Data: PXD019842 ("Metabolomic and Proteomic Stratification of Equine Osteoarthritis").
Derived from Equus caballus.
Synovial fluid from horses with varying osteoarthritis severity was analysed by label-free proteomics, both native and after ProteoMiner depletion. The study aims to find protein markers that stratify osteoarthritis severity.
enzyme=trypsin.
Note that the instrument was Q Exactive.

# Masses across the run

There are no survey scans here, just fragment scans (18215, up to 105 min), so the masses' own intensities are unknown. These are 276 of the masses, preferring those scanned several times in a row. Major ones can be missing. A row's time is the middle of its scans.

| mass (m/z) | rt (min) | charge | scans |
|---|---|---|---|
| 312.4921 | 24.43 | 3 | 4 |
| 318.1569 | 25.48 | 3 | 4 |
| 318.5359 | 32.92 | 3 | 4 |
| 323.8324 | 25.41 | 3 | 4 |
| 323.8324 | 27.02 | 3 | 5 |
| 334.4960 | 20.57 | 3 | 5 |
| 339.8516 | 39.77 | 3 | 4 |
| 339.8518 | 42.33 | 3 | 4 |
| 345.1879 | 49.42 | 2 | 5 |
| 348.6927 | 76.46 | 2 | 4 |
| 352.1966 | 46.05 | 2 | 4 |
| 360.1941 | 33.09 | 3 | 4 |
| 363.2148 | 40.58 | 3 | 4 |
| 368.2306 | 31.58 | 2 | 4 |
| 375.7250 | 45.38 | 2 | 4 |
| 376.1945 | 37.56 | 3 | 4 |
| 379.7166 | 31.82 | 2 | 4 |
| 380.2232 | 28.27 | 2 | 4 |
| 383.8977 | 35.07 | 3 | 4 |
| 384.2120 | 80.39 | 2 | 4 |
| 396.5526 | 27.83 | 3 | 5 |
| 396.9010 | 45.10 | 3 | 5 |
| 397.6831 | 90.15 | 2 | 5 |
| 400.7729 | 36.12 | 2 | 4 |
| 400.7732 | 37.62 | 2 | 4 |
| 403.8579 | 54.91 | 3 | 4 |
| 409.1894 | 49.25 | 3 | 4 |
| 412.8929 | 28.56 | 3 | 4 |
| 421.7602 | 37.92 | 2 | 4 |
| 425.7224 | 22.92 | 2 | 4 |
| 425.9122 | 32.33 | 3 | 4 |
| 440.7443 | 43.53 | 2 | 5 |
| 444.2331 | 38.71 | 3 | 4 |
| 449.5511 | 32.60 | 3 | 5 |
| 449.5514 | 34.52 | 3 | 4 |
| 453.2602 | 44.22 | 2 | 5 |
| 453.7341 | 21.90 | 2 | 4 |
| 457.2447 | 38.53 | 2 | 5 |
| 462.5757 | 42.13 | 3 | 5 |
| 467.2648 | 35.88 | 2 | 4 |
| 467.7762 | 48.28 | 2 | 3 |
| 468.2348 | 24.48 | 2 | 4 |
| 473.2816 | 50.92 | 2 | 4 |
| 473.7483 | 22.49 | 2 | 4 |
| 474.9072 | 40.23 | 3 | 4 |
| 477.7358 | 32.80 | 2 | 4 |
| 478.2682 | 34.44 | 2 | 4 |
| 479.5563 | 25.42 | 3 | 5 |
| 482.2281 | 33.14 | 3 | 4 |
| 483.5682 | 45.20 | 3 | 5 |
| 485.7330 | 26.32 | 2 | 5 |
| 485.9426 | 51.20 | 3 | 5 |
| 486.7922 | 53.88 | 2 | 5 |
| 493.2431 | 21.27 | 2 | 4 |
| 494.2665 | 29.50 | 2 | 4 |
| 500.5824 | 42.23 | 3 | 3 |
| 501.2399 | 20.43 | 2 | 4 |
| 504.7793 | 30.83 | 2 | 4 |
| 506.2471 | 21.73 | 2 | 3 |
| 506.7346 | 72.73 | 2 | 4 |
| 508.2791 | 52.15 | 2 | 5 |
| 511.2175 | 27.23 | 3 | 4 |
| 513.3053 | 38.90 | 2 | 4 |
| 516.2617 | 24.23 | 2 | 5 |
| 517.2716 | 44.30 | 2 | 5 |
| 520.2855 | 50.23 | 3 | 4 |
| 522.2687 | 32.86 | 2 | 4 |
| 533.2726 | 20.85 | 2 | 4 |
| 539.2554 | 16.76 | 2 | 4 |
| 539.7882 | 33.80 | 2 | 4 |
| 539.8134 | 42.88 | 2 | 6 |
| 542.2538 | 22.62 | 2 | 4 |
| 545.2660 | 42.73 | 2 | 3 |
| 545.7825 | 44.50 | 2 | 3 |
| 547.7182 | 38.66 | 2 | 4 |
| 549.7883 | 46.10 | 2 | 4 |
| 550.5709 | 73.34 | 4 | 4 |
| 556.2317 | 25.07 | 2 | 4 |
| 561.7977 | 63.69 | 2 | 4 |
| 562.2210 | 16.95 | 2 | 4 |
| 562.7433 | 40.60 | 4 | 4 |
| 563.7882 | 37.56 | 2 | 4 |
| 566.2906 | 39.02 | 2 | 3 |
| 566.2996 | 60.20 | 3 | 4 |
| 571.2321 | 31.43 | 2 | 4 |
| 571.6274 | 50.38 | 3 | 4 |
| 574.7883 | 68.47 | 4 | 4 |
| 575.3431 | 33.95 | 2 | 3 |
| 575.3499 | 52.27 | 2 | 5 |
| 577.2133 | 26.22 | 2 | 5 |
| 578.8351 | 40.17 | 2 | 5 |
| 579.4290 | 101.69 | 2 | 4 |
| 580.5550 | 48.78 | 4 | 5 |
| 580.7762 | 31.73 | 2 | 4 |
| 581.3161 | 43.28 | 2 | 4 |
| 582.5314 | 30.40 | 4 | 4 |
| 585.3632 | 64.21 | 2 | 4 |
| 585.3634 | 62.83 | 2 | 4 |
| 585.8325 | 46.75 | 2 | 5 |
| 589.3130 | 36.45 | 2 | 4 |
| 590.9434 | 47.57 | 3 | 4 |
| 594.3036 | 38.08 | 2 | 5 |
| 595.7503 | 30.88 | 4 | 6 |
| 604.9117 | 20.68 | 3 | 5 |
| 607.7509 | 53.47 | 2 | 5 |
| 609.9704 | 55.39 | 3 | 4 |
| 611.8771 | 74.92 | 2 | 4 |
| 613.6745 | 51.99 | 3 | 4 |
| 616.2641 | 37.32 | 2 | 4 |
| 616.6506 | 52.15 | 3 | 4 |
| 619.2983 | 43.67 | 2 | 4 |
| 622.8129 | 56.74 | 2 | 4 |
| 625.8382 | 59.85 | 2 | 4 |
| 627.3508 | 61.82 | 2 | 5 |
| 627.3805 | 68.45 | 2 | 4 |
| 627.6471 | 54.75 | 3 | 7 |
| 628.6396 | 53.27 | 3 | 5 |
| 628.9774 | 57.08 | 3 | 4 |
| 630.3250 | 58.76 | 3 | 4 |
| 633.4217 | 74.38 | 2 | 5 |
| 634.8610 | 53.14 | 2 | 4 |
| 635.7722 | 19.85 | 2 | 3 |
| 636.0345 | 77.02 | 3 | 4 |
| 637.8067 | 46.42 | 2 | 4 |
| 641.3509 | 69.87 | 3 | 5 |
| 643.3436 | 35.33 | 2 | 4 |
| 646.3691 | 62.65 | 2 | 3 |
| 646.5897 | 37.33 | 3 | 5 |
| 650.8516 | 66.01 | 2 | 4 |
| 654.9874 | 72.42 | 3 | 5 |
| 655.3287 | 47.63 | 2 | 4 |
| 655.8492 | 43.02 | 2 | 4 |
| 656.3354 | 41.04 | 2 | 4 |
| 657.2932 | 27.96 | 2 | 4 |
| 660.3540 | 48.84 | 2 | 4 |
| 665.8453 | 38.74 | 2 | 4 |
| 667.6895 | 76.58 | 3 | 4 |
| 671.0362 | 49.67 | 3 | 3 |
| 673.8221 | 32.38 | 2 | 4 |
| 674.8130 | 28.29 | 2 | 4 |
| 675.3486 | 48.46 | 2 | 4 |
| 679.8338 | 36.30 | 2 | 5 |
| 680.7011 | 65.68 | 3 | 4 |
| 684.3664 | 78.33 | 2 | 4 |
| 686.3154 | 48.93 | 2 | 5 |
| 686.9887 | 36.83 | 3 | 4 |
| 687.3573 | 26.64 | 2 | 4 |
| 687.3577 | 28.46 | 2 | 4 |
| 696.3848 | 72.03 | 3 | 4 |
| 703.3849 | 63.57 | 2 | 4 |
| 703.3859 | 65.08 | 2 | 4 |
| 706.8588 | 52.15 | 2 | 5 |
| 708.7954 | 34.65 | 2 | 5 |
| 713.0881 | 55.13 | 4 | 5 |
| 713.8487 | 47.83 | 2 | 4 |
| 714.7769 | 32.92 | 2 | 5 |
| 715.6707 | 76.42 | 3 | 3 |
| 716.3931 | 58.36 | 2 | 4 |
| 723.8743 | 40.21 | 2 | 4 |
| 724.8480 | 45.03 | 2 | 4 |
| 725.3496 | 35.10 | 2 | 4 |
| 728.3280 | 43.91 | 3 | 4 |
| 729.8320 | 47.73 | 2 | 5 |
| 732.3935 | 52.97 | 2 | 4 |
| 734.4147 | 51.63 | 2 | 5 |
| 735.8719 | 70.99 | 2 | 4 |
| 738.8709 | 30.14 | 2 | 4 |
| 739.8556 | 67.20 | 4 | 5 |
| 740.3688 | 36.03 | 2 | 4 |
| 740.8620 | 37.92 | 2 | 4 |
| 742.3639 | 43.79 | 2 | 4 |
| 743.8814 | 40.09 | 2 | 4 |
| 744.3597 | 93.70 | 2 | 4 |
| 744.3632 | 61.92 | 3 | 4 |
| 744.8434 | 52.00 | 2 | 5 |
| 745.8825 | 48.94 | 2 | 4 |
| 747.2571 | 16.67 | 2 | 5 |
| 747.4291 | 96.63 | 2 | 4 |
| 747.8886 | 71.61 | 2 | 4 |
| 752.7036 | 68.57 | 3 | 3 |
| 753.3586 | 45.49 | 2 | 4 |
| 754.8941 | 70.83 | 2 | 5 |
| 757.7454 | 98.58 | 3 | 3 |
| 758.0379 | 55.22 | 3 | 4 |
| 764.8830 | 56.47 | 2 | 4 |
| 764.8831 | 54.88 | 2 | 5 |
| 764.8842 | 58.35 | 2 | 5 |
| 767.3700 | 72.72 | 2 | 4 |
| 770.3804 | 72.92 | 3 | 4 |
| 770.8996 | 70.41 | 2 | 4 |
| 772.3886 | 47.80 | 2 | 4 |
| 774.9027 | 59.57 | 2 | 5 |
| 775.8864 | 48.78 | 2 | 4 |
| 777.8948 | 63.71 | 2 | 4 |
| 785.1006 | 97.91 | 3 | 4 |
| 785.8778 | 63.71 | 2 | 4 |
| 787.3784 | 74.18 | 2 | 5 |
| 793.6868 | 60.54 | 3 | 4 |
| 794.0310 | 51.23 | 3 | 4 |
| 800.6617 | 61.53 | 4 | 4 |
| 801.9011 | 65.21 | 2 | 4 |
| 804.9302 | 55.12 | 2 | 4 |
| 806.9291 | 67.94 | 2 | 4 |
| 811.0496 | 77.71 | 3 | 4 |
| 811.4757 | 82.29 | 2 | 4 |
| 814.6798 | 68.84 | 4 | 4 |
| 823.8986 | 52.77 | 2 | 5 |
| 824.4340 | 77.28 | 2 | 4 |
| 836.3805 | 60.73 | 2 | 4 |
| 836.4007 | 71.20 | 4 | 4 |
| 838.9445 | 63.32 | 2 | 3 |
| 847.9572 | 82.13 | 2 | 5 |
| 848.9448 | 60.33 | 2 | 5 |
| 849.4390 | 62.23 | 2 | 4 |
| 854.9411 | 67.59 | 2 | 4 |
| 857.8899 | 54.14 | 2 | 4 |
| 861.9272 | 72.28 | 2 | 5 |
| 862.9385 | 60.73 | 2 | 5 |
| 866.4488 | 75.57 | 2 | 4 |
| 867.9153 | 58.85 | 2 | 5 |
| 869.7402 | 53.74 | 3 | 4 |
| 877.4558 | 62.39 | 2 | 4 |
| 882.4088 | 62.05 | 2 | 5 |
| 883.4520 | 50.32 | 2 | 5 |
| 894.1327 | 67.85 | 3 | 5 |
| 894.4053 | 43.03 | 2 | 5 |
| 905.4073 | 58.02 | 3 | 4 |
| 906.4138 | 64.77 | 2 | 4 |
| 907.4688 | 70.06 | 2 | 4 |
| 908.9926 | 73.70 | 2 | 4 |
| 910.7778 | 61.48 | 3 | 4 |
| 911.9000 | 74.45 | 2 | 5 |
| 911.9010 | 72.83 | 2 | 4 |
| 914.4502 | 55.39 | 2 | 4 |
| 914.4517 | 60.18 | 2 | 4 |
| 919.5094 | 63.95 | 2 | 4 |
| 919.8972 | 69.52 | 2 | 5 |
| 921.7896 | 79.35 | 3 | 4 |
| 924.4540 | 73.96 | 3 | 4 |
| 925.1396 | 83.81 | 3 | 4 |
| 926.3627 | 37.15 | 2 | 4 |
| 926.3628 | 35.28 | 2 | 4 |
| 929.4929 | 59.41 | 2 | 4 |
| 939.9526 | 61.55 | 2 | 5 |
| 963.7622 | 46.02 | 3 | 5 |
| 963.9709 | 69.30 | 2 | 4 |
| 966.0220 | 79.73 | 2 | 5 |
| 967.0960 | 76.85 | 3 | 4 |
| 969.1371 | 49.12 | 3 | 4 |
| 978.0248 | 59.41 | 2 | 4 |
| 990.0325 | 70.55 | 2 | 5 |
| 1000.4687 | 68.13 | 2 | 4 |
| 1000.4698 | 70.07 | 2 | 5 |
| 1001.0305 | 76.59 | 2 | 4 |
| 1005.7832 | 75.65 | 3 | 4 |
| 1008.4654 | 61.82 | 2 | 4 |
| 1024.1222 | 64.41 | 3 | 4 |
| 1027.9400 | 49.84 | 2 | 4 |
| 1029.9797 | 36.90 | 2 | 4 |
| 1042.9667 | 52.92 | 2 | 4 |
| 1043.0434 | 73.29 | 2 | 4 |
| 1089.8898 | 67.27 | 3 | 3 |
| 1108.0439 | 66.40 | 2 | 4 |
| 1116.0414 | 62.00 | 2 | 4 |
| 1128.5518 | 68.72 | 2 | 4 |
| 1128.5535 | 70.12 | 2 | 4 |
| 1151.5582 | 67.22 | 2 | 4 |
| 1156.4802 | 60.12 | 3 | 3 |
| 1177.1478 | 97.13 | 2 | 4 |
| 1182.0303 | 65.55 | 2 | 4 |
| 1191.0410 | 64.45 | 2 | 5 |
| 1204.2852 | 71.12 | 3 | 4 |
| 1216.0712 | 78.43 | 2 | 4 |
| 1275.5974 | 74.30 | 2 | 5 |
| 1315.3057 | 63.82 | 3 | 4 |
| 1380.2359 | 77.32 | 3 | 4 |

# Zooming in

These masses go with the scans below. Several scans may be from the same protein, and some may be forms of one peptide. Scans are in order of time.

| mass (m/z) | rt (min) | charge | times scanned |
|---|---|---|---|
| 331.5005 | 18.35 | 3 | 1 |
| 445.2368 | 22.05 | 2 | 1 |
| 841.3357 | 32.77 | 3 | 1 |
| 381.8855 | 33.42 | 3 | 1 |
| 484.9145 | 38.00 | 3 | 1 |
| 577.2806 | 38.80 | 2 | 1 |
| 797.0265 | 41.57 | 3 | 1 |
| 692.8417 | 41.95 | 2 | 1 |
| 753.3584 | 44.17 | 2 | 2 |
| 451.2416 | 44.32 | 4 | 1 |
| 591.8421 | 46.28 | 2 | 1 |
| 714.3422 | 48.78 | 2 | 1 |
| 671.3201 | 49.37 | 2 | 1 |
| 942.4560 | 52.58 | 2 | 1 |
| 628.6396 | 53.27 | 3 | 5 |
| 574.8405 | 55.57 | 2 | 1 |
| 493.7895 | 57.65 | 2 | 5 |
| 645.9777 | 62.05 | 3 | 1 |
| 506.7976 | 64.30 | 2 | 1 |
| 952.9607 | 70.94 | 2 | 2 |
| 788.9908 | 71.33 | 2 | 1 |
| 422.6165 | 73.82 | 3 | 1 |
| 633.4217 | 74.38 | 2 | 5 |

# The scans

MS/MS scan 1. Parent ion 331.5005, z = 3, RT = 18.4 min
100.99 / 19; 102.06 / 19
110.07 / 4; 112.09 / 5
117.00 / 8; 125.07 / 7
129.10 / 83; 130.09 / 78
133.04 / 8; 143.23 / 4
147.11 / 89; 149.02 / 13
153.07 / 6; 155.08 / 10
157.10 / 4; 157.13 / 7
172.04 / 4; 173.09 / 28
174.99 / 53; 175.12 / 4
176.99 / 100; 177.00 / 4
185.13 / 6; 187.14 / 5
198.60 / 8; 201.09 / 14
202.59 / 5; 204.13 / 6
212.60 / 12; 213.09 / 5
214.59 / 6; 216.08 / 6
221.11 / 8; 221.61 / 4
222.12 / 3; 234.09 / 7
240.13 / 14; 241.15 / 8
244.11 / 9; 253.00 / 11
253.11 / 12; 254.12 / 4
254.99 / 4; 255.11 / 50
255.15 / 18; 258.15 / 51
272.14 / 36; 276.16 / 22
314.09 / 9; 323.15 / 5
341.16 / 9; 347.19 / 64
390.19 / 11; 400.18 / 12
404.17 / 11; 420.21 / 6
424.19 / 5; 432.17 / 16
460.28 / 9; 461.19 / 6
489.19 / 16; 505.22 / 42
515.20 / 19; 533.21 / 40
Peptide call: DRC(cam)TLAEK
Certainty: very high
Alternative assignments: none
From: Cofilin 1 (CFL1, F7DXG8)
Peak identities: 102.06 = imm(E); 112.09 = imm(R-NH3); 129.10 = y1-H2O; 130.09 = y1-NH3; 133.04 = imm(C(cam)); 147.11 = y1; 157.13 = internal LA-CO; 173.09 = internal AE-CO; 185.13 = internal LA; 201.09 = internal AE; 254.12 = b2-H2O; 255.11 = b2-NH3; 258.15 = y2-H2O; 272.14 = b2; 276.16 = y2; 347.19 = y3; 404.17 = a3; 432.17 = b3; 460.28 = y4; 505.22 = a4; 515.20 = b4-H2O; 533.21 = b4

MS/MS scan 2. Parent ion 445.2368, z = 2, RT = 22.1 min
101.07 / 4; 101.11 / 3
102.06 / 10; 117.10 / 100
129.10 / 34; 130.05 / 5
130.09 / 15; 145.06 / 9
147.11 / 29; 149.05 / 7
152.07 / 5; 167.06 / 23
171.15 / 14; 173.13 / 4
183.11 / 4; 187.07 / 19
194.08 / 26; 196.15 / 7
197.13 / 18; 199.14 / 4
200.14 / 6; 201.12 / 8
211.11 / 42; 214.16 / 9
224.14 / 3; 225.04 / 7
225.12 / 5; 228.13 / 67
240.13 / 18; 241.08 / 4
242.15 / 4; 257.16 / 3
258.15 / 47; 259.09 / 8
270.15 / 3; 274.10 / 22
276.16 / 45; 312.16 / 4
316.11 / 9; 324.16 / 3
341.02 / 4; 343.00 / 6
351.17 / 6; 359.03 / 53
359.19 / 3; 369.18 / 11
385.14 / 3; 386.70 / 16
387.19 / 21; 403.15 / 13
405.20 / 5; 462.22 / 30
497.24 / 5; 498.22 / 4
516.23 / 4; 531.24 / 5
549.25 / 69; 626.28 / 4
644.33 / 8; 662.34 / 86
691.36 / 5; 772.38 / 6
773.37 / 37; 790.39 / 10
Peptide call: VQLSGEEK
Certainty: very high
Alternative assignments: none
From: Hemoglobin subunit beta (HBB, P02062) (or a close relative)
Peak identities: 101.07 = imm(Q); 101.11 = imm(K); 102.06 = imm(E); 129.10 = y1-H2O; 130.09 = y1-NH3; 145.06 = internal SG; 147.11 = y1; 173.13 = internal LS-CO; 183.11 = internal LS-H2O; 187.07 = internal GE; 200.14 = a2; 201.12 = internal LS; 211.11 = b2-NH3; 214.16 = internal QL-CO; 228.13 = b2; 241.08 = internal EE-H2O; 242.15 = internal QL; 258.15 = y2-H2O; 259.09 = internal EE; 274.10 = internal SGE; 276.16 = y2; 316.11 = internal GEE; 386.70 = y7-H2O++; 387.19 = y3-H2O; 403.15 = internal SGEE; 405.20 = y3; 462.22 = y4; 531.24 = y5-H2O; 549.25 = y5; 644.33 = y6-H2O; 662.34 = y6; 772.38 = y7-H2O; 773.37 = y7-NH3; 790.39 = y7

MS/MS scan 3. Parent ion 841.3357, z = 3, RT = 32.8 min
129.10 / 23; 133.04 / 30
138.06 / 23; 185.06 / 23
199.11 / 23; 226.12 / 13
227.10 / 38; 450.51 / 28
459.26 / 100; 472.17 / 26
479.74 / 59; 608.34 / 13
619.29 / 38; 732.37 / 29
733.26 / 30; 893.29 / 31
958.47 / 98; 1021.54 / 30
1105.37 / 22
Peptide call: C(cam)DGERDC(cam)PDGSDEAPEIC(cam)PQSK
Certainty: high
Alternative assignments: none
From: Prolow-density lipoprotein receptor-related protein 1 (LRP1, F6PMY4)
Peak identities: 129.10 = y1-H2O; 133.04 = a1; 199.11 = internal PE-CO; 226.12 = internal PQ; 227.10 = internal PE; 459.26 = y4; 472.17 = internal PDGSD; 479.74 = y8++; 619.29 = y5; 732.37 = y6; 733.26 = b6; 893.29 = b7; 958.47 = y8; 1105.37 = b9

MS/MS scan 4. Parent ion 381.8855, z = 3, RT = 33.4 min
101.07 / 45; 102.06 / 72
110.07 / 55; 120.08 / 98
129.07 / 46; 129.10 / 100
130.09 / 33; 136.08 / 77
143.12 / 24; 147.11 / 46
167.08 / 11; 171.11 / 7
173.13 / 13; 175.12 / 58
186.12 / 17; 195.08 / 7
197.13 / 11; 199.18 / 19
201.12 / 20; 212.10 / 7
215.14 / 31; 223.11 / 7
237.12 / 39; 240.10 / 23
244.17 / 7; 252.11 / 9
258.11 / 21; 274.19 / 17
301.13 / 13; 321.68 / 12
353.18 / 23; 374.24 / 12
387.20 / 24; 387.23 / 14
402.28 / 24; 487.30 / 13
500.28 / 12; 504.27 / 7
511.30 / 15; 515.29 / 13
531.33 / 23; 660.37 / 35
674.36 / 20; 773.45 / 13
Peptide call: QELLEEVRK
Certainty: very high
Alternative assignments: none
From: Vasodilator-stimulated phosphoprotein (VASP, F6VZY5)
Peak identities: 101.07 = a1; 102.06 = imm(E); 129.10 = y1-H2O; 130.09 = y1-NH3; 147.11 = y1; 240.10 = b2-H2O; 258.11 = b2; 321.68 = y5-H2O++; 353.18 = b3-H2O; 387.23 = y6++; 402.28 = y3; 531.33 = y4; 660.37 = y5; 773.45 = y6

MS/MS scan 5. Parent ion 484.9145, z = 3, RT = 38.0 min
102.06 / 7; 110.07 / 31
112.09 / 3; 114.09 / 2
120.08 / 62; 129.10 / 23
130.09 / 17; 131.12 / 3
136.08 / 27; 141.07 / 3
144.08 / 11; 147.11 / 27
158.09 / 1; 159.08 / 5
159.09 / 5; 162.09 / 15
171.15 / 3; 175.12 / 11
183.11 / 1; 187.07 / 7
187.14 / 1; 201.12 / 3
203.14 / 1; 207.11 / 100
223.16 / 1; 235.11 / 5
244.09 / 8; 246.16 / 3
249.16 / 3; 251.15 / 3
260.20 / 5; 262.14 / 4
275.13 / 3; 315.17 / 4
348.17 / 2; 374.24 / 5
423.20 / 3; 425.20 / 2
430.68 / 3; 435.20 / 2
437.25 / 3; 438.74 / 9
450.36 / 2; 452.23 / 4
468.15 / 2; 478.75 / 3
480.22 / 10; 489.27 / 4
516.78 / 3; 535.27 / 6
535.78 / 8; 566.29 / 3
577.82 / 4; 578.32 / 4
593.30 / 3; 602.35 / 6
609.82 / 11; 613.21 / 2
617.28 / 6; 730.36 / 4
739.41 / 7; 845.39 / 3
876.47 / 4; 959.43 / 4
Peptide call: SFGEGVHHLDNLK
Certainty: very high
Alternative assignments: none
From: Hemoglobin subunit beta (HBB, P02062) (or a close relative)
Peak identities: 102.06 = imm(E); 110.07 = imm(H); 120.08 = imm(F); 129.10 = y1-H2O; 130.09 = y1-NH3; 147.11 = y1; 159.08 = internal GE-CO; 187.07 = internal GE; 207.11 = a2; 223.16 = internal HL-CO; 235.11 = b2; 244.09 = internal GEG; 251.15 = internal HL; 260.20 = y2; 275.13 = internal HH; 374.24 = y3; 423.20 = internal EGVH; 438.74 = y7++; 480.22 = internal HLDN; 489.27 = y4; 516.78 = y9++; 602.35 = y5; 609.82 = y11++; 739.41 = y6; 876.47 = y7

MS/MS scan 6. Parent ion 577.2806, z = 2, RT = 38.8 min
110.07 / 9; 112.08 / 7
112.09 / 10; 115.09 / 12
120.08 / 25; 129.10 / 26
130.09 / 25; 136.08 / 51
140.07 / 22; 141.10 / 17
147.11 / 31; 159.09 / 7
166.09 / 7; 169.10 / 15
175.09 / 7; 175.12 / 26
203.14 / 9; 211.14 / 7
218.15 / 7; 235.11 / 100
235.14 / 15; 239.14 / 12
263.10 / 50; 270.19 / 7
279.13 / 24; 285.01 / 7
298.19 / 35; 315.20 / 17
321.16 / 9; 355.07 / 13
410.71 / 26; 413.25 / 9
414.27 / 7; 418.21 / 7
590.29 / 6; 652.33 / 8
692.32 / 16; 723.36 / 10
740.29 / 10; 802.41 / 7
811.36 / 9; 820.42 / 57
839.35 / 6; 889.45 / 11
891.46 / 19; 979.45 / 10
Peptide call: DFAPASEVPAK with a sodium ion in place of a proton (+21.982 Da); the site is not settled
Certainty: high
Alternative assignments: none
From: Uncharacterized protein (A0A9L0TEW1)
Peak identities: 120.08 = imm(F); 129.10 = y1-H2O; 130.09 = y1-NH3; 141.10 = internal AP-CO; 147.11 = y1; 169.10 = internal AP; 218.15 = y2; 235.11 = a2; 263.10 = b2; 315.20 = y3; 410.71 = y8++; 414.27 = y4; 652.33 = y6; 723.36 = y7; 740.29 = b7; 802.41 = y8-H2O; 811.36 = a8; 820.42 = y8; 839.35 = b8; 891.46 = y9

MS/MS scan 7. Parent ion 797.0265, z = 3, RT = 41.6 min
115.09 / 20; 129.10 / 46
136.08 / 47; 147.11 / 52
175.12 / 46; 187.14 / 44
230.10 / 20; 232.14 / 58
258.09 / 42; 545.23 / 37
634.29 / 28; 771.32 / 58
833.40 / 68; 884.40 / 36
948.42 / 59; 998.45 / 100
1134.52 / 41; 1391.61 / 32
Peptide call: NC(cam)RNPELNPC(cam)SVN(deam)AQC(cam)IEGR
Certainty: very high
Alternative assignments: none
From: Thrombospondin-4 (THBS4, F7E0P3)
Peak identities: 175.12 = y1; 230.10 = internal PC(cam)-CO; 232.14 = y2; 258.09 = internal PC(cam); 545.23 = b4; 634.29 = y5; 771.32 = b6; 833.40 = y7; 884.40 = b7; 948.42 = y8; 998.45 = b8; 1134.52 = y10; 1391.61 = y12

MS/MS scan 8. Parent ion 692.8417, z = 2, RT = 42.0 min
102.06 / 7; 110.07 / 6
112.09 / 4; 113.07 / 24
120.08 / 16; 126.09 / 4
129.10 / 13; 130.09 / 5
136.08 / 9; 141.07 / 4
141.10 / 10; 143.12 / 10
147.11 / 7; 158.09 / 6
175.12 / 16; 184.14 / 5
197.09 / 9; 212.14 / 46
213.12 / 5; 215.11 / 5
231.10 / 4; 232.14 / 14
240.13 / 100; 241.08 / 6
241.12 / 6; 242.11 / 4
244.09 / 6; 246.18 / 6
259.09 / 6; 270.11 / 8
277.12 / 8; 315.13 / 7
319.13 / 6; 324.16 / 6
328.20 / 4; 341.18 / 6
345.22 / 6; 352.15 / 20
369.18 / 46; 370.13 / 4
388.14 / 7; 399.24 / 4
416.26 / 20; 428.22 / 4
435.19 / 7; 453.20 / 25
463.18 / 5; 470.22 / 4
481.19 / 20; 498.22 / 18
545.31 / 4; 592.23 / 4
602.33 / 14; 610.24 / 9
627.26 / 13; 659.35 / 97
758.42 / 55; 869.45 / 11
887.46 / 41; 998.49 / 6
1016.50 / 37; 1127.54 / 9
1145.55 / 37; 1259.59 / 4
Peptide call: (+26)-VNEEEVGGEALGR
Certainty: high
Alternative assignments: none
From: Hemoglobin subunit beta (HBB, P02062) (or a close relative)
Peak identities: 102.06 = imm(E); 112.09 = imm(R-NH3); 126.09 = b1; 158.09 = y1-NH3; 175.12 = y1; 212.14 = a2; 215.11 = y2-NH3; 231.10 = internal EE-CO; 232.14 = y2; 240.13 = b2; 241.08 = internal EE-H2O; 244.09 = internal NE; 259.09 = internal EE; 315.13 = internal GGEA; 328.20 = y3-NH3; 341.18 = a3; 345.22 = y3; 352.15 = b3-NH3; 369.18 = b3; 370.13 = internal EEE-H2O; 388.14 = internal EEE; 399.24 = y4-NH3; 416.26 = y4; 470.22 = a4; 481.19 = b4-NH3; 498.22 = b4; 545.31 = y5; 602.33 = y6; 610.24 = b5-NH3; 627.26 = b5; 659.35 = y7; 758.42 = y8; 869.45 = y9-H2O; 887.46 = y9; 998.49 = y10-H2O; 1016.50 = y10; 1127.54 = y11-H2O; 1145.55 = y11; 1259.59 = y12

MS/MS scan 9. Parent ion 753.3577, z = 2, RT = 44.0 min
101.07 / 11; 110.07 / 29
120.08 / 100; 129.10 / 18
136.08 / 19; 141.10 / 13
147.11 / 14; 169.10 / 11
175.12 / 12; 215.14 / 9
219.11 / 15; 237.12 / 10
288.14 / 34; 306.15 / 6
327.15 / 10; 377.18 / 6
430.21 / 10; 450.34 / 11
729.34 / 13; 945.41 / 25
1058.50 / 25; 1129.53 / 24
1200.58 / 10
Peptide call: GTFAALSELH(cam)C(cam)DK
Certainty: moderate
Alternative assignments: GTFAALSELHC(cam)D(cam)K (very low)
From: Hemoglobin subunit beta (HBB, P02062) (or a close relative), if the peptide is right
Peak identities, taking the likeliest candidate: 110.07 = imm(H); 120.08 = imm(F); 129.10 = y1-H2O; 147.11 = y1; 219.11 = internal FA; 288.14 = b3-H2O; 306.15 = b3; 377.18 = b4; 430.21 = b5-H2O; 729.34 = y5; 945.41 = y7; 1058.50 = y8; 1129.53 = y9; 1200.58 = y10

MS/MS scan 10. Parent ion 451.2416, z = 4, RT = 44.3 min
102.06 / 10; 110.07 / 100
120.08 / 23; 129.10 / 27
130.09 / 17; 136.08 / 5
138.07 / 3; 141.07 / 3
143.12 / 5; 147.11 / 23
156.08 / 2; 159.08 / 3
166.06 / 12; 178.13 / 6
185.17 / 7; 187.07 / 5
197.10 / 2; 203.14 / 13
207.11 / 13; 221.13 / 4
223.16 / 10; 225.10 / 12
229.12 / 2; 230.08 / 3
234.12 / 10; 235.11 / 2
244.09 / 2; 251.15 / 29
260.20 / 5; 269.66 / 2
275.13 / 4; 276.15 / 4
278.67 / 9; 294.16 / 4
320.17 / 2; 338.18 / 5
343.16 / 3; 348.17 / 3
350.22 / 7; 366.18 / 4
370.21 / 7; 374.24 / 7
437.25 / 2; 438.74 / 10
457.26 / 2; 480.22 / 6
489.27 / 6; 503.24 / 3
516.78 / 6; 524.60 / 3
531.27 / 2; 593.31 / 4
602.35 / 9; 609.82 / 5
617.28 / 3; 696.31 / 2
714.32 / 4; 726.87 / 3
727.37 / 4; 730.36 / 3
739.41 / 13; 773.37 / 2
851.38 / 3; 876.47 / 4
Compared with scan 5, this peptide measures about 349.22 Da heavier. Recurring here: scan 5's y3, y4, y5, y6, y7, y7++, y9++ and y11++.
Peptide call: VLHSFGEGVHHLDNLK
Certainty: very high
Alternative assignments: none
From: Hemoglobin subunit beta (HBB, P02062) (or a close relative)
Peak identities: 102.06 = imm(E); 110.07 = imm(H); 120.08 = imm(F); 129.10 = y1-H2O; 130.09 = y1-NH3; 147.11 = y1; 159.08 = internal GE-CO; 185.17 = a2; 187.07 = internal GE; 197.10 = internal HS-CO; 207.11 = internal SF-CO; 223.16 = internal LH-CO; 225.10 = internal HS; 229.12 = internal LD; 230.08 = internal DN; 235.11 = internal SF; 244.09 = internal GEG; 251.15 = internal LH; 260.20 = y2; 275.13 = internal HH; 294.16 = internal GVH; 320.17 = internal LHS-H2O; 338.18 = internal LHS; 343.16 = internal LDN; 350.22 = b3; 366.18 = internal HLD; 370.21 = y6++; 374.24 = y3; 437.25 = b4; 438.74 = y7++; 480.22 = internal HLDN; 489.27 = y4; 503.24 = internal HHLD; 516.78 = y9++; 602.35 = y5; 609.82 = y11++; 726.87 = y13++; 727.37 = y13++ isotope; 739.41 = y6; 876.47 = y7

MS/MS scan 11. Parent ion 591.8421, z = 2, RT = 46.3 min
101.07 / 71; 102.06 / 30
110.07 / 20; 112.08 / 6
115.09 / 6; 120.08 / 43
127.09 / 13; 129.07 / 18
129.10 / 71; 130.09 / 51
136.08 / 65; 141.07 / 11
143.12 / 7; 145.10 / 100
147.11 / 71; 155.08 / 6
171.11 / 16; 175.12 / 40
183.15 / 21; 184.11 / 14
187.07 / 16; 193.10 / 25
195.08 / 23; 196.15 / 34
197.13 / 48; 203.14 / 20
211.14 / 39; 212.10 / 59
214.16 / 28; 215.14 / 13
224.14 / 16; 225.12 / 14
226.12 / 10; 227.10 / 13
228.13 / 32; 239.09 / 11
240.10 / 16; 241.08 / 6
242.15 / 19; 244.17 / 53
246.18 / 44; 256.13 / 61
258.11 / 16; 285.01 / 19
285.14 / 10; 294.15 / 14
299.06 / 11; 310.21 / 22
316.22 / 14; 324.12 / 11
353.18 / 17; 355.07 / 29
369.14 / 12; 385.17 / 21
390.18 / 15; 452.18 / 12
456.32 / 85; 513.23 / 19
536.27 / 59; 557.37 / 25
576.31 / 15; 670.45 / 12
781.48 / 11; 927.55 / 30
Peptide call: (+26)-TQEQLTPLVK
Certainty: high
Alternative assignments: none
From: Apolipoprotein A-II (APOA2, P83704)
Peak identities: 101.07 = imm(Q); 102.06 = imm(E); 129.10 = y1-H2O; 130.09 = y1-NH3; 147.11 = y1; 228.13 = a2; 246.18 = y2; 256.13 = b2; 310.21 = internal PLV; 385.17 = b3; 456.32 = y4; 513.23 = b4; 557.37 = y5; 670.45 = y6; 781.48 = y7-NH3; 927.55 = y8

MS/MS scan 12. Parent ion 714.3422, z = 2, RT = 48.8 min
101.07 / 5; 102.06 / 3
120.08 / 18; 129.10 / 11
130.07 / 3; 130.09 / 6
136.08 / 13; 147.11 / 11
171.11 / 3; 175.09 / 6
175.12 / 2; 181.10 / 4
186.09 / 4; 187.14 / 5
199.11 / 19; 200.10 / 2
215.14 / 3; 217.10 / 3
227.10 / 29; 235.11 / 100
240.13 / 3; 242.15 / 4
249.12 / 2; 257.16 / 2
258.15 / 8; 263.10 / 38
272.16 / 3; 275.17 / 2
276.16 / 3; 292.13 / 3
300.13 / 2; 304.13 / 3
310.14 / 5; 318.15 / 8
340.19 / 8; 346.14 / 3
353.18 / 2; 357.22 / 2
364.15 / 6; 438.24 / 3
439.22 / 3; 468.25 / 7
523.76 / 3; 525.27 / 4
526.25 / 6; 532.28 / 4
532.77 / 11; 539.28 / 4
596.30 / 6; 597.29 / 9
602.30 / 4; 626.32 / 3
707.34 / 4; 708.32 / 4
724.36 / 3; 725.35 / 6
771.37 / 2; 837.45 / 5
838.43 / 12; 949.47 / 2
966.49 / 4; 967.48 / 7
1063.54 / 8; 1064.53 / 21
Peptide call: DFTPELQ(deam)ASYQK
Certainty: moderate
Alternative assignments: DFTPELQASYQ(deam)K (very low)
From: Hemoglobin subunit beta (HBB, P02062) (or a close relative)
Peak identities, taking the likeliest candidate: 101.07 = imm(Q); 102.06 = imm(E); 120.08 = imm(F); 129.10 = y1-H2O; 130.09 = y1-NH3; 136.08 = imm(Y); 147.11 = y1; 171.11 = internal TP-CO; 181.10 = internal TP-H2O; 199.11 = internal TP; 227.10 = internal PE; 235.11 = a2; 249.12 = internal FT; 257.16 = y2-H2O; 258.15 = y2-NH3; 263.10 = b2; 275.17 = y2; 292.13 = internal YQ; 340.19 = internal PEL; 346.14 = b3-H2O; 364.15 = b3; 438.24 = y3; 523.76 = y9-H2O++; 525.27 = y4; 532.77 = y9++; 596.30 = y5; 707.34 = y6-H2O; 708.32 = y6-NH3; 725.35 = y6; 838.43 = y7; 949.47 = y8-H2O; 967.48 = y8; 1064.53 = y9

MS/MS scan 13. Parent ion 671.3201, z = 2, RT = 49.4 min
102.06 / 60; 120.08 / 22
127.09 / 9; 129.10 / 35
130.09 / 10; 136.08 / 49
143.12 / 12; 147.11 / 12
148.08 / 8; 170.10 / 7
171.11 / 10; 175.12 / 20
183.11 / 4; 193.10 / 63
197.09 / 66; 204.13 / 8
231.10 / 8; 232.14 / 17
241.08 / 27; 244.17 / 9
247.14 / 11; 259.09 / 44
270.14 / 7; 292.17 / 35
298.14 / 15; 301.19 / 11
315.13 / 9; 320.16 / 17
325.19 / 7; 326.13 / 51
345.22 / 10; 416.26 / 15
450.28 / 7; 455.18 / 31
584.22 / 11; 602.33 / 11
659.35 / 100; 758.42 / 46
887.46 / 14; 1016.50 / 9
Relative to scan 8, the neutral mass is about 43.04 Da lighter. Shared peaks include that scan's y2, y3, y4, y6, y7, y8, y9 and y10. Shifted by that mass: scan 8's b2 to 197.09, b3 to 326.13, b4 to 455.18, b5 to 584.22.
Peptide call: VN(-nh3)EEEVGGEALGR
Certainty: moderate
Alternative assignments: none
From: Hemoglobin subunit beta (HBB, P02062) (or a close relative), if the peptide is right
Peak identities: 102.06 = imm(E); 143.12 = internal LG-CO; 171.11 = internal LG; 175.12 = y1; 197.09 = b2; 231.10 = internal EE-CO; 232.14 = y2; 241.08 = internal EE-H2O; 259.09 = internal EE; 298.14 = a3; 315.13 = internal GGEA; 326.13 = b3; 345.22 = y3; 416.26 = y4; 455.18 = b4; 584.22 = b5; 602.33 = y6; 659.35 = y7; 758.42 = y8; 887.46 = y9; 1016.50 = y10

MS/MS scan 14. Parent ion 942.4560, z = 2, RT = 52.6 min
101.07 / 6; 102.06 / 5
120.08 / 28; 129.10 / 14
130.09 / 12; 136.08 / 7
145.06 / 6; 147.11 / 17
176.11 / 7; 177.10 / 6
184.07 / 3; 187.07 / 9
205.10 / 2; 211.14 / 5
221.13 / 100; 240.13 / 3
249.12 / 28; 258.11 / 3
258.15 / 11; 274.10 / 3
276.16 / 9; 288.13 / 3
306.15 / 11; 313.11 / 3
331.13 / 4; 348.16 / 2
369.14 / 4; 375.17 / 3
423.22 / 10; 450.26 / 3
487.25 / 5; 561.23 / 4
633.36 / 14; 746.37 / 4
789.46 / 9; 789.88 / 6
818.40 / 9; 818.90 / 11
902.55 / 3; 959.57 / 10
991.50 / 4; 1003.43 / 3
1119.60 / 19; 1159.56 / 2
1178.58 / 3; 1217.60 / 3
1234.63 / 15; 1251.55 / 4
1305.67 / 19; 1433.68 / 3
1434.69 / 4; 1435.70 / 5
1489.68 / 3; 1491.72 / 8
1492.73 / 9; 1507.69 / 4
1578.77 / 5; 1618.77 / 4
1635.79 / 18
Peptide call: TFGSGEADC(cam)GLRPLFEK
Certainty: very high
Alternative assignments: none
From: Prothrombin (F2, F7BFJ1)
Peak identities: 102.06 = imm(E); 120.08 = imm(F); 129.10 = y1-H2O; 130.09 = y1-NH3; 145.06 = internal GS; 147.11 = y1; 177.10 = internal FG-CO; 187.07 = internal GE; 205.10 = internal FG; 211.14 = internal PL; 221.13 = a2; 249.12 = b2; 258.11 = internal GEA; 258.15 = y2-H2O; 274.10 = internal SGE; 276.16 = y2; 288.13 = b3-H2O; 306.15 = b3; 331.13 = internal GSGE; 375.17 = b4-H2O; 423.22 = y3; 561.23 = b6-H2O; 633.36 = y5; 746.37 = y13++; 789.46 = y6; 789.88 = y14++; 818.40 = y15++; 818.90 = y15++ isotope; 902.55 = y7; 959.57 = y8; 1119.60 = y9; 1217.60 = y10-NH3; 1234.63 = y10; 1251.55 = b12; 1305.67 = y11; 1491.72 = y13; 1492.73 = y13 isotope; 1578.77 = y14; 1618.77 = y15-NH3; 1635.79 = y15

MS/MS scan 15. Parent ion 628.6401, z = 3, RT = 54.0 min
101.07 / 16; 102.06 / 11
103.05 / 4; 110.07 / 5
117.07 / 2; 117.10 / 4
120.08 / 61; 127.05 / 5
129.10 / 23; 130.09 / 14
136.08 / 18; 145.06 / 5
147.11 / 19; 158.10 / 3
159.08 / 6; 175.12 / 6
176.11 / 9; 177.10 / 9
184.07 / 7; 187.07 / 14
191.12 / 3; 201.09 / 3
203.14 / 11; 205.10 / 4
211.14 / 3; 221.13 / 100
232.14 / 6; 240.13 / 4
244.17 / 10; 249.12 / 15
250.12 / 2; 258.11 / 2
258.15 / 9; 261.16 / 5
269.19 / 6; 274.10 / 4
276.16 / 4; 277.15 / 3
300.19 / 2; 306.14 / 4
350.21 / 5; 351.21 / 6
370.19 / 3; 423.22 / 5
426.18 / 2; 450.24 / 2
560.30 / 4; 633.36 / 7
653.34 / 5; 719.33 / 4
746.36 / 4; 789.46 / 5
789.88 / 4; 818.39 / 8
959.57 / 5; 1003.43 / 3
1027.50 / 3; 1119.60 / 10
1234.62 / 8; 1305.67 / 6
Same neutral mass as scan 14, at another charge. Recurring here: scan 14's y6, y8, y9, y10, y11, y13++, y14++ and y15++.
Peptide call: TFGSGEADC(cam)GLRPLFEK
Certainty: very high
Alternative assignments: none
From: Prothrombin (F2, F7BFJ1)
Peak identities: 102.06 = imm(E); 117.07 = internal GS-CO; 120.08 = imm(F); 127.05 = internal GS-H2O; 129.10 = y1-H2O; 130.09 = y1-NH3; 145.06 = internal GS; 147.11 = y1; 159.08 = internal GE-CO; 177.10 = internal FG-CO; 187.07 = internal GE; 201.09 = internal EA; 205.10 = internal FG; 211.14 = internal PL; 221.13 = a2; 249.12 = b2; 258.11 = internal GEA; 258.15 = y2-H2O; 274.10 = internal SGE; 276.16 = y2; 306.14 = b3; 423.22 = y3; 560.30 = y9++; 633.36 = y5; 653.34 = y11++; 746.36 = y13++; 789.46 = y6; 789.88 = y14++; 818.39 = y15++; 959.57 = y8; 1119.60 = y9; 1234.62 = y10; 1305.67 = y11

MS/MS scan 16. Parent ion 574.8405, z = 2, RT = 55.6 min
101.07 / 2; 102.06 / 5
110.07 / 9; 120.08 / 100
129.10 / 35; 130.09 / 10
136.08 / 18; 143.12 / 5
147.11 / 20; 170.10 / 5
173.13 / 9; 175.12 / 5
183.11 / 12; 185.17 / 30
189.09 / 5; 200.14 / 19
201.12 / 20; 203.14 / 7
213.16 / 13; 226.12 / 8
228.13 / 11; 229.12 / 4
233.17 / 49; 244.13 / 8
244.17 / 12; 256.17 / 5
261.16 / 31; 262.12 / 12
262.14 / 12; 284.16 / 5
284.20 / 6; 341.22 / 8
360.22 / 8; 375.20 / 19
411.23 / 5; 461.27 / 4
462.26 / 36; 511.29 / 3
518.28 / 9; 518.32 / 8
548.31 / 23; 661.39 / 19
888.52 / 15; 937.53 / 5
Peptide call: LFNIISTVNK
Certainty: very high
Alternative assignments: none
From: Beta-hexosaminidase (HEXB, F6VE62)
Peak identities: 120.08 = imm(F); 129.10 = y1-H2O; 130.09 = y1-NH3; 147.11 = y1; 173.13 = internal IS-CO; 183.11 = internal IS-H2O; 189.09 = internal ST; 200.14 = internal NI-CO; 201.12 = internal IS; 228.13 = internal NI; 233.17 = a2; 244.13 = y2-NH3; 261.16 = b2; 262.12 = internal FN; 341.22 = internal NII; 360.22 = y3; 375.20 = b3; 461.27 = y4; 548.31 = y5; 661.39 = y6; 888.52 = b8

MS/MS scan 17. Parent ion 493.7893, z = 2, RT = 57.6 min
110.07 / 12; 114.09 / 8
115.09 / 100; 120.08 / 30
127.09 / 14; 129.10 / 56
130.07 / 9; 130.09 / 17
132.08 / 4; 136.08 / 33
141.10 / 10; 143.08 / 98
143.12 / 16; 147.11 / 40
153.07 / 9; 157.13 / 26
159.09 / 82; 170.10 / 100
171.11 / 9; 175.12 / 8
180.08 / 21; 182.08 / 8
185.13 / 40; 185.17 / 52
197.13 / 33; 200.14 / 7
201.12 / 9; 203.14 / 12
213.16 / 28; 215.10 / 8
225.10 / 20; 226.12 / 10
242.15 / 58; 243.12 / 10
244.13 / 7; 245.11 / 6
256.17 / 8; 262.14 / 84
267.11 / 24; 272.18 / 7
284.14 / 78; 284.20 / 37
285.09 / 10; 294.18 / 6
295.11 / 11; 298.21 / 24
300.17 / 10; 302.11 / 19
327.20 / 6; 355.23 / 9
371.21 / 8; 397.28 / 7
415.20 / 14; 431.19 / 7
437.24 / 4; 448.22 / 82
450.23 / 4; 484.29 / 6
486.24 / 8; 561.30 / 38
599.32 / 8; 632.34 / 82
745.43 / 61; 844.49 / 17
Peptide call: AAVLALWDK
Certainty: very high
Alternative assignments: none
From: Hemoglobin subunit beta (HBB, P02062) (or a close relative)
Peak identities: 115.09 = a2; 129.10 = y1-H2O; 130.09 = y1-NH3; 143.08 = b2; 143.12 = internal AV-CO; 147.11 = y1; 157.13 = internal LA-CO; 159.09 = imm(W); 171.11 = internal AV; 185.13 = internal LA; 185.17 = internal VL-CO; 213.16 = internal VL; 242.15 = b3; 244.13 = y2-H2O; 245.11 = y2-NH3; 262.14 = y2; 272.18 = internal LW-CO; 284.20 = internal AVL; 298.21 = internal LAL; 300.17 = internal LW; 302.11 = internal WD; 355.23 = b4; 371.21 = internal ALW; 397.28 = internal VLAL; 415.20 = internal LWD; 431.19 = y3-NH3; 448.22 = y3; 484.29 = internal LALW; 486.24 = internal ALWD; 561.30 = y4; 632.34 = y5; 745.43 = y6; 844.49 = y7

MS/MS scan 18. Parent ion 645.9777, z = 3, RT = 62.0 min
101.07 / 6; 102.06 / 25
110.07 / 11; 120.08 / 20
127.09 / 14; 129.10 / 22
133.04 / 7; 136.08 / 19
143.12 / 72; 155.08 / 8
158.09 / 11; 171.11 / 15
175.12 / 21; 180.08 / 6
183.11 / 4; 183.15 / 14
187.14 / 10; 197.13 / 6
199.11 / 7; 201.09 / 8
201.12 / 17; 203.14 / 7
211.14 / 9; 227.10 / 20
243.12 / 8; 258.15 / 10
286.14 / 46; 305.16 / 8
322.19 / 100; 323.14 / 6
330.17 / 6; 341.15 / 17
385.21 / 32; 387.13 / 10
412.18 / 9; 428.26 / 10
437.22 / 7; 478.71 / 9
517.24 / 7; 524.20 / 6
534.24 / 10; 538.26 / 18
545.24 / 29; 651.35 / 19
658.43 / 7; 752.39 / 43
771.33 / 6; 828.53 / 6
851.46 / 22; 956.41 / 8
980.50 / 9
Peptide call: (cam)-IDVC(cam)PENAEVTLTDFR
Certainty: high
Alternative assignments: none
From: Thrombospondin-4 (THBS4, F7E0P3)
Peak identities: 102.06 = imm(E); 120.08 = imm(F); 133.04 = imm(C(cam)); 143.12 = a1; 158.09 = y1-NH3; 171.11 = b1; 175.12 = y1; 183.11 = internal VT-H2O; 199.11 = internal PE-CO; 201.09 = internal AE; 201.12 = internal VT; 227.10 = internal PE; 258.15 = a2; 286.14 = b2; 305.16 = y2-NH3; 322.19 = y2; 323.14 = internal PEN-H2O; 330.17 = internal EVT; 341.15 = internal PEN; 385.21 = b3; 387.13 = internal C(cam)PE; 412.18 = internal PENA; 437.22 = y3; 517.24 = a4; 538.26 = y4; 545.24 = b4; 651.35 = y5; 752.39 = y6; 771.33 = b6; 851.46 = y7; 956.41 = b8; 980.50 = y8

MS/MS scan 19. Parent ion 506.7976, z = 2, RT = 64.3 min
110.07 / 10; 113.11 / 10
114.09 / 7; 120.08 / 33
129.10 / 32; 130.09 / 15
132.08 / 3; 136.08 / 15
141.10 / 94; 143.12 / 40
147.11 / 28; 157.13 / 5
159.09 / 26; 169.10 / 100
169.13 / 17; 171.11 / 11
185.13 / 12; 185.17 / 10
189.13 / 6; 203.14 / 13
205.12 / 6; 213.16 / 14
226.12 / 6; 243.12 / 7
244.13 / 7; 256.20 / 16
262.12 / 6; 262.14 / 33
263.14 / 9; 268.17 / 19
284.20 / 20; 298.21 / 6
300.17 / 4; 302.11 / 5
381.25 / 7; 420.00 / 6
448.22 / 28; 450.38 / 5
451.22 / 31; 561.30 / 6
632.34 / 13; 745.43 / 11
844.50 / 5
Compared with scan 17, this peptide measures about 26.02 Da heavier. Shared peaks include that scan's y1, y2, y3, y4, y5, y6 and y7. Shifted by that mass: scan 17's b2 to 169.10, b3 to 268.17, b4 to 381.25.
Peptide call: (+26)-AAVLALWDK
Certainty: high
Alternative assignments: none
From: Hemoglobin subunit beta (HBB, P02062) (or a close relative)
Peak identities: 129.10 = y1-H2O; 130.09 = y1-NH3; 141.10 = a2; 143.12 = internal AV-CO; 147.11 = y1; 157.13 = internal LA-CO; 159.09 = imm(W); 169.10 = b2; 171.11 = internal AV; 185.13 = internal LA; 185.17 = internal VL-CO; 213.16 = internal VL; 244.13 = y2-H2O; 262.14 = y2; 268.17 = b3; 284.20 = internal AVL; 298.21 = internal LAL; 300.17 = internal LW; 302.11 = internal WD; 381.25 = b4; 448.22 = y3; 561.30 = y4; 632.34 = y5; 745.43 = y6; 844.50 = y7

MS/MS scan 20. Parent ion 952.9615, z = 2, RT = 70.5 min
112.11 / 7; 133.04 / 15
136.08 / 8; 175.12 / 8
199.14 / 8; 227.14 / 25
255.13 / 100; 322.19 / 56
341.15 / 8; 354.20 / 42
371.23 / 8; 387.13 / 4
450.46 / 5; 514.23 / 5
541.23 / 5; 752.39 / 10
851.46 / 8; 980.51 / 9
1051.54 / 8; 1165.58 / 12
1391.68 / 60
Compared with scan 18, this peptide measures about 31.00 Da lighter. Shared peaks include scan 18's y1, y2, y6, y7 and y8. Moved by the same mass: scan 18's b2 to 255.13, b3 to 354.20, b4 to 514.23.
Peptide call: (+26)-IDVC(cam)PENAEVTLTDFR
Certainty: high
Alternative assignments: none
From: Thrombospondin-4 (THBS4, F7E0P3)
Peak identities: 112.11 = a1; 133.04 = imm(C(cam)); 175.12 = y1; 227.14 = a2; 255.13 = b2; 322.19 = y2; 341.15 = internal PEN; 354.20 = b3; 387.13 = internal C(cam)PE; 514.23 = b4; 541.23 = internal PENAE; 752.39 = y6; 851.46 = y7; 980.51 = y8; 1051.54 = y9; 1165.58 = y10; 1391.68 = y12

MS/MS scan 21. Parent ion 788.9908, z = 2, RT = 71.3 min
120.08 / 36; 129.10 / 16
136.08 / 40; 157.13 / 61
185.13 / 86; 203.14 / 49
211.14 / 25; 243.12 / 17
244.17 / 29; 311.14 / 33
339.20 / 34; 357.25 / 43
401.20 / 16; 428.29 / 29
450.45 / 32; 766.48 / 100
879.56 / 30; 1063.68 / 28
Peptide call: ALESLALIPLQAPLK
Certainty: very high
Alternative assignments: none
From: Phospholipid transfer protein (PLTP, F7CR03)
Peak identities: 129.10 = y1-H2O; 157.13 = a2; 185.13 = b2; 211.14 = internal IP; 339.20 = internal PLQ; 357.25 = y3; 401.20 = b4; 428.29 = y4; 766.48 = y7; 879.56 = y8; 1063.68 = y10

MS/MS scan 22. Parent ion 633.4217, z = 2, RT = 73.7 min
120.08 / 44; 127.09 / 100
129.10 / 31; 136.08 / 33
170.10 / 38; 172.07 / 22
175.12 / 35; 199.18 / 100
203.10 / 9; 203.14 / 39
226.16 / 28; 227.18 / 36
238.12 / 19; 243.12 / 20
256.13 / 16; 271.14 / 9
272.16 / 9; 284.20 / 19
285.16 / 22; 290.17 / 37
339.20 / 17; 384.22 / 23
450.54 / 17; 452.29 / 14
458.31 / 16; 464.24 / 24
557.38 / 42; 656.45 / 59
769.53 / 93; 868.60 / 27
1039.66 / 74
Peptide call: LLGNVLVVVLAR
Certainty: very high
Alternative assignments: none
From: Hemoglobin subunit beta (HBB, P02062) (or a close relative)
Peak identities: 172.07 = internal GN; 175.12 = y1; 199.18 = a2; 227.18 = b2; 271.14 = internal GNV; 284.20 = b3; 285.16 = internal LGN; 384.22 = internal LGNV; 458.31 = y4; 557.38 = y5; 656.45 = y6; 769.53 = y7; 868.60 = y8; 1039.66 = y10

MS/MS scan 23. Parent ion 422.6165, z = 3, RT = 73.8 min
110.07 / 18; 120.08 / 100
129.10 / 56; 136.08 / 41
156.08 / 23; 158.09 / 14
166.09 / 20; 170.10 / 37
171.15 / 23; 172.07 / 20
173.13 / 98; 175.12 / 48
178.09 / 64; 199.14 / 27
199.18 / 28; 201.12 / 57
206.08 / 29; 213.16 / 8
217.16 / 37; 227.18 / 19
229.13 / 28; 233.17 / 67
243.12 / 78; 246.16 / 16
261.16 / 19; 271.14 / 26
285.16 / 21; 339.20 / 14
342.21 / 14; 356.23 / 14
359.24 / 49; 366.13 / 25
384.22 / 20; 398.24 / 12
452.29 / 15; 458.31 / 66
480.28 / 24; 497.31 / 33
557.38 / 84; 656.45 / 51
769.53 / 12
The same neutral mass as scan 22, at another charge and at about the same time. Recurring here: scan 22's b2, y1, y4, y5, y6 and y7.
Peptide call: LLGNVLVVVLAR
Certainty: very high
Alternative assignments: none
From: Hemoglobin subunit beta (HBB, P02062) (or a close relative)
Peak identities: 158.09 = y1-NH3; 175.12 = y1; 199.18 = a2; 227.18 = b2; 229.13 = y2-NH3; 246.16 = y2; 271.14 = internal GNV; 285.16 = internal LGN; 342.21 = y3-NH3; 359.24 = y3; 384.22 = internal LGNV; 398.24 = b4; 458.31 = y4; 480.28 = b5-NH3; 497.31 = b5; 557.38 = y5; 656.45 = y6; 769.53 = y7

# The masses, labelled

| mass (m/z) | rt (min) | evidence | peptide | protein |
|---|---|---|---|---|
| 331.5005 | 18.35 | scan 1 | DRC(cam)TLAEK | CFL1 |
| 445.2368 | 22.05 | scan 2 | VQLSGEEK | HBB (or a close relative) |
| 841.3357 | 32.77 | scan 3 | C(cam)DGERDC(cam)PDGSDEAPEIC(cam)PQSK | LRP1 |
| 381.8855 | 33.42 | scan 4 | QELLEEVRK | VASP |
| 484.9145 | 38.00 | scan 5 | SFGEGVHHLDNLK | HBB (or a close relative) |
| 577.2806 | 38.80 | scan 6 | DFAPASEVPAK and a sodium ion in place of a proton (+21.982 Da), position not fixed by the fragments | Uncharacterized protein (A0A9L0TEW1) |
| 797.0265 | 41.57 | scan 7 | NC(cam)RNPELNPC(cam)SVN(deam)AQC(cam)IEGR | THBS4 |
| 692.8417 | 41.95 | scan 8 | (+26)-VNEEEVGGEALGR | HBB (or a close relative) |
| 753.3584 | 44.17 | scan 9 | GTFAALSELH(cam)C(cam)DK (uncertain) | HBB (or a close relative), if the peptide is right |
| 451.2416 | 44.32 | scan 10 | VLHSFGEGVHHLDNLK | HBB (or a close relative) |
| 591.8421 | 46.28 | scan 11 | (+26)-TQEQLTPLVK | APOA2 |
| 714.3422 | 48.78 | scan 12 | DFTPELQ(deam)ASYQK (site uncertain) | HBB (or a close relative) |
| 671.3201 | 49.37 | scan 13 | VN(-nh3)EEEVGGEALGR (uncertain) | HBB (or a close relative), if the peptide is right |
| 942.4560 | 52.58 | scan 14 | TFGSGEADC(cam)GLRPLFEK | Prothrombin (F7BFJ1) |
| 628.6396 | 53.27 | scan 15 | TFGSGEADC(cam)GLRPLFEK | Prothrombin (F7BFJ1) |
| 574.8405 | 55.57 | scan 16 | LFNIISTVNK | HEXB |
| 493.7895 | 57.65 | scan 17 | AAVLALWDK | HBB (or a close relative) |
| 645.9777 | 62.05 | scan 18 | (cam)-IDVC(cam)PENAEVTLTDFR | THBS4 |
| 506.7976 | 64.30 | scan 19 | (+26)-AAVLALWDK | HBB (or a close relative) |
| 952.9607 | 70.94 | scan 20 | (+26)-IDVC(cam)PENAEVTLTDFR | THBS4 |
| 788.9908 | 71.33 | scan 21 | ALESLALIPLQAPLK | PLTP |
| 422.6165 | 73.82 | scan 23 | LLGNVLVVVLAR | HBB (or a close relative) |
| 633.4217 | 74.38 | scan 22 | LLGNVLVVVLAR | HBB (or a close relative) |

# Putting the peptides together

- Scans 2, 5, 8, 10, 12, 17, 19, 22 and 23: 7 peptides of Hemoglobin subunit beta (HBB, P02062). These scans cover residues 1-30, 67-82, 105-116 and 121-132 of its 146 residues. Scans 9 and 13 may belong here too.
- Scans 7, 18 and 20: 2 peptides of Thrombospondin-4 (THBS4, F7E0P3). These scans cover residues 423-442 and 716-731 of its 961 residues.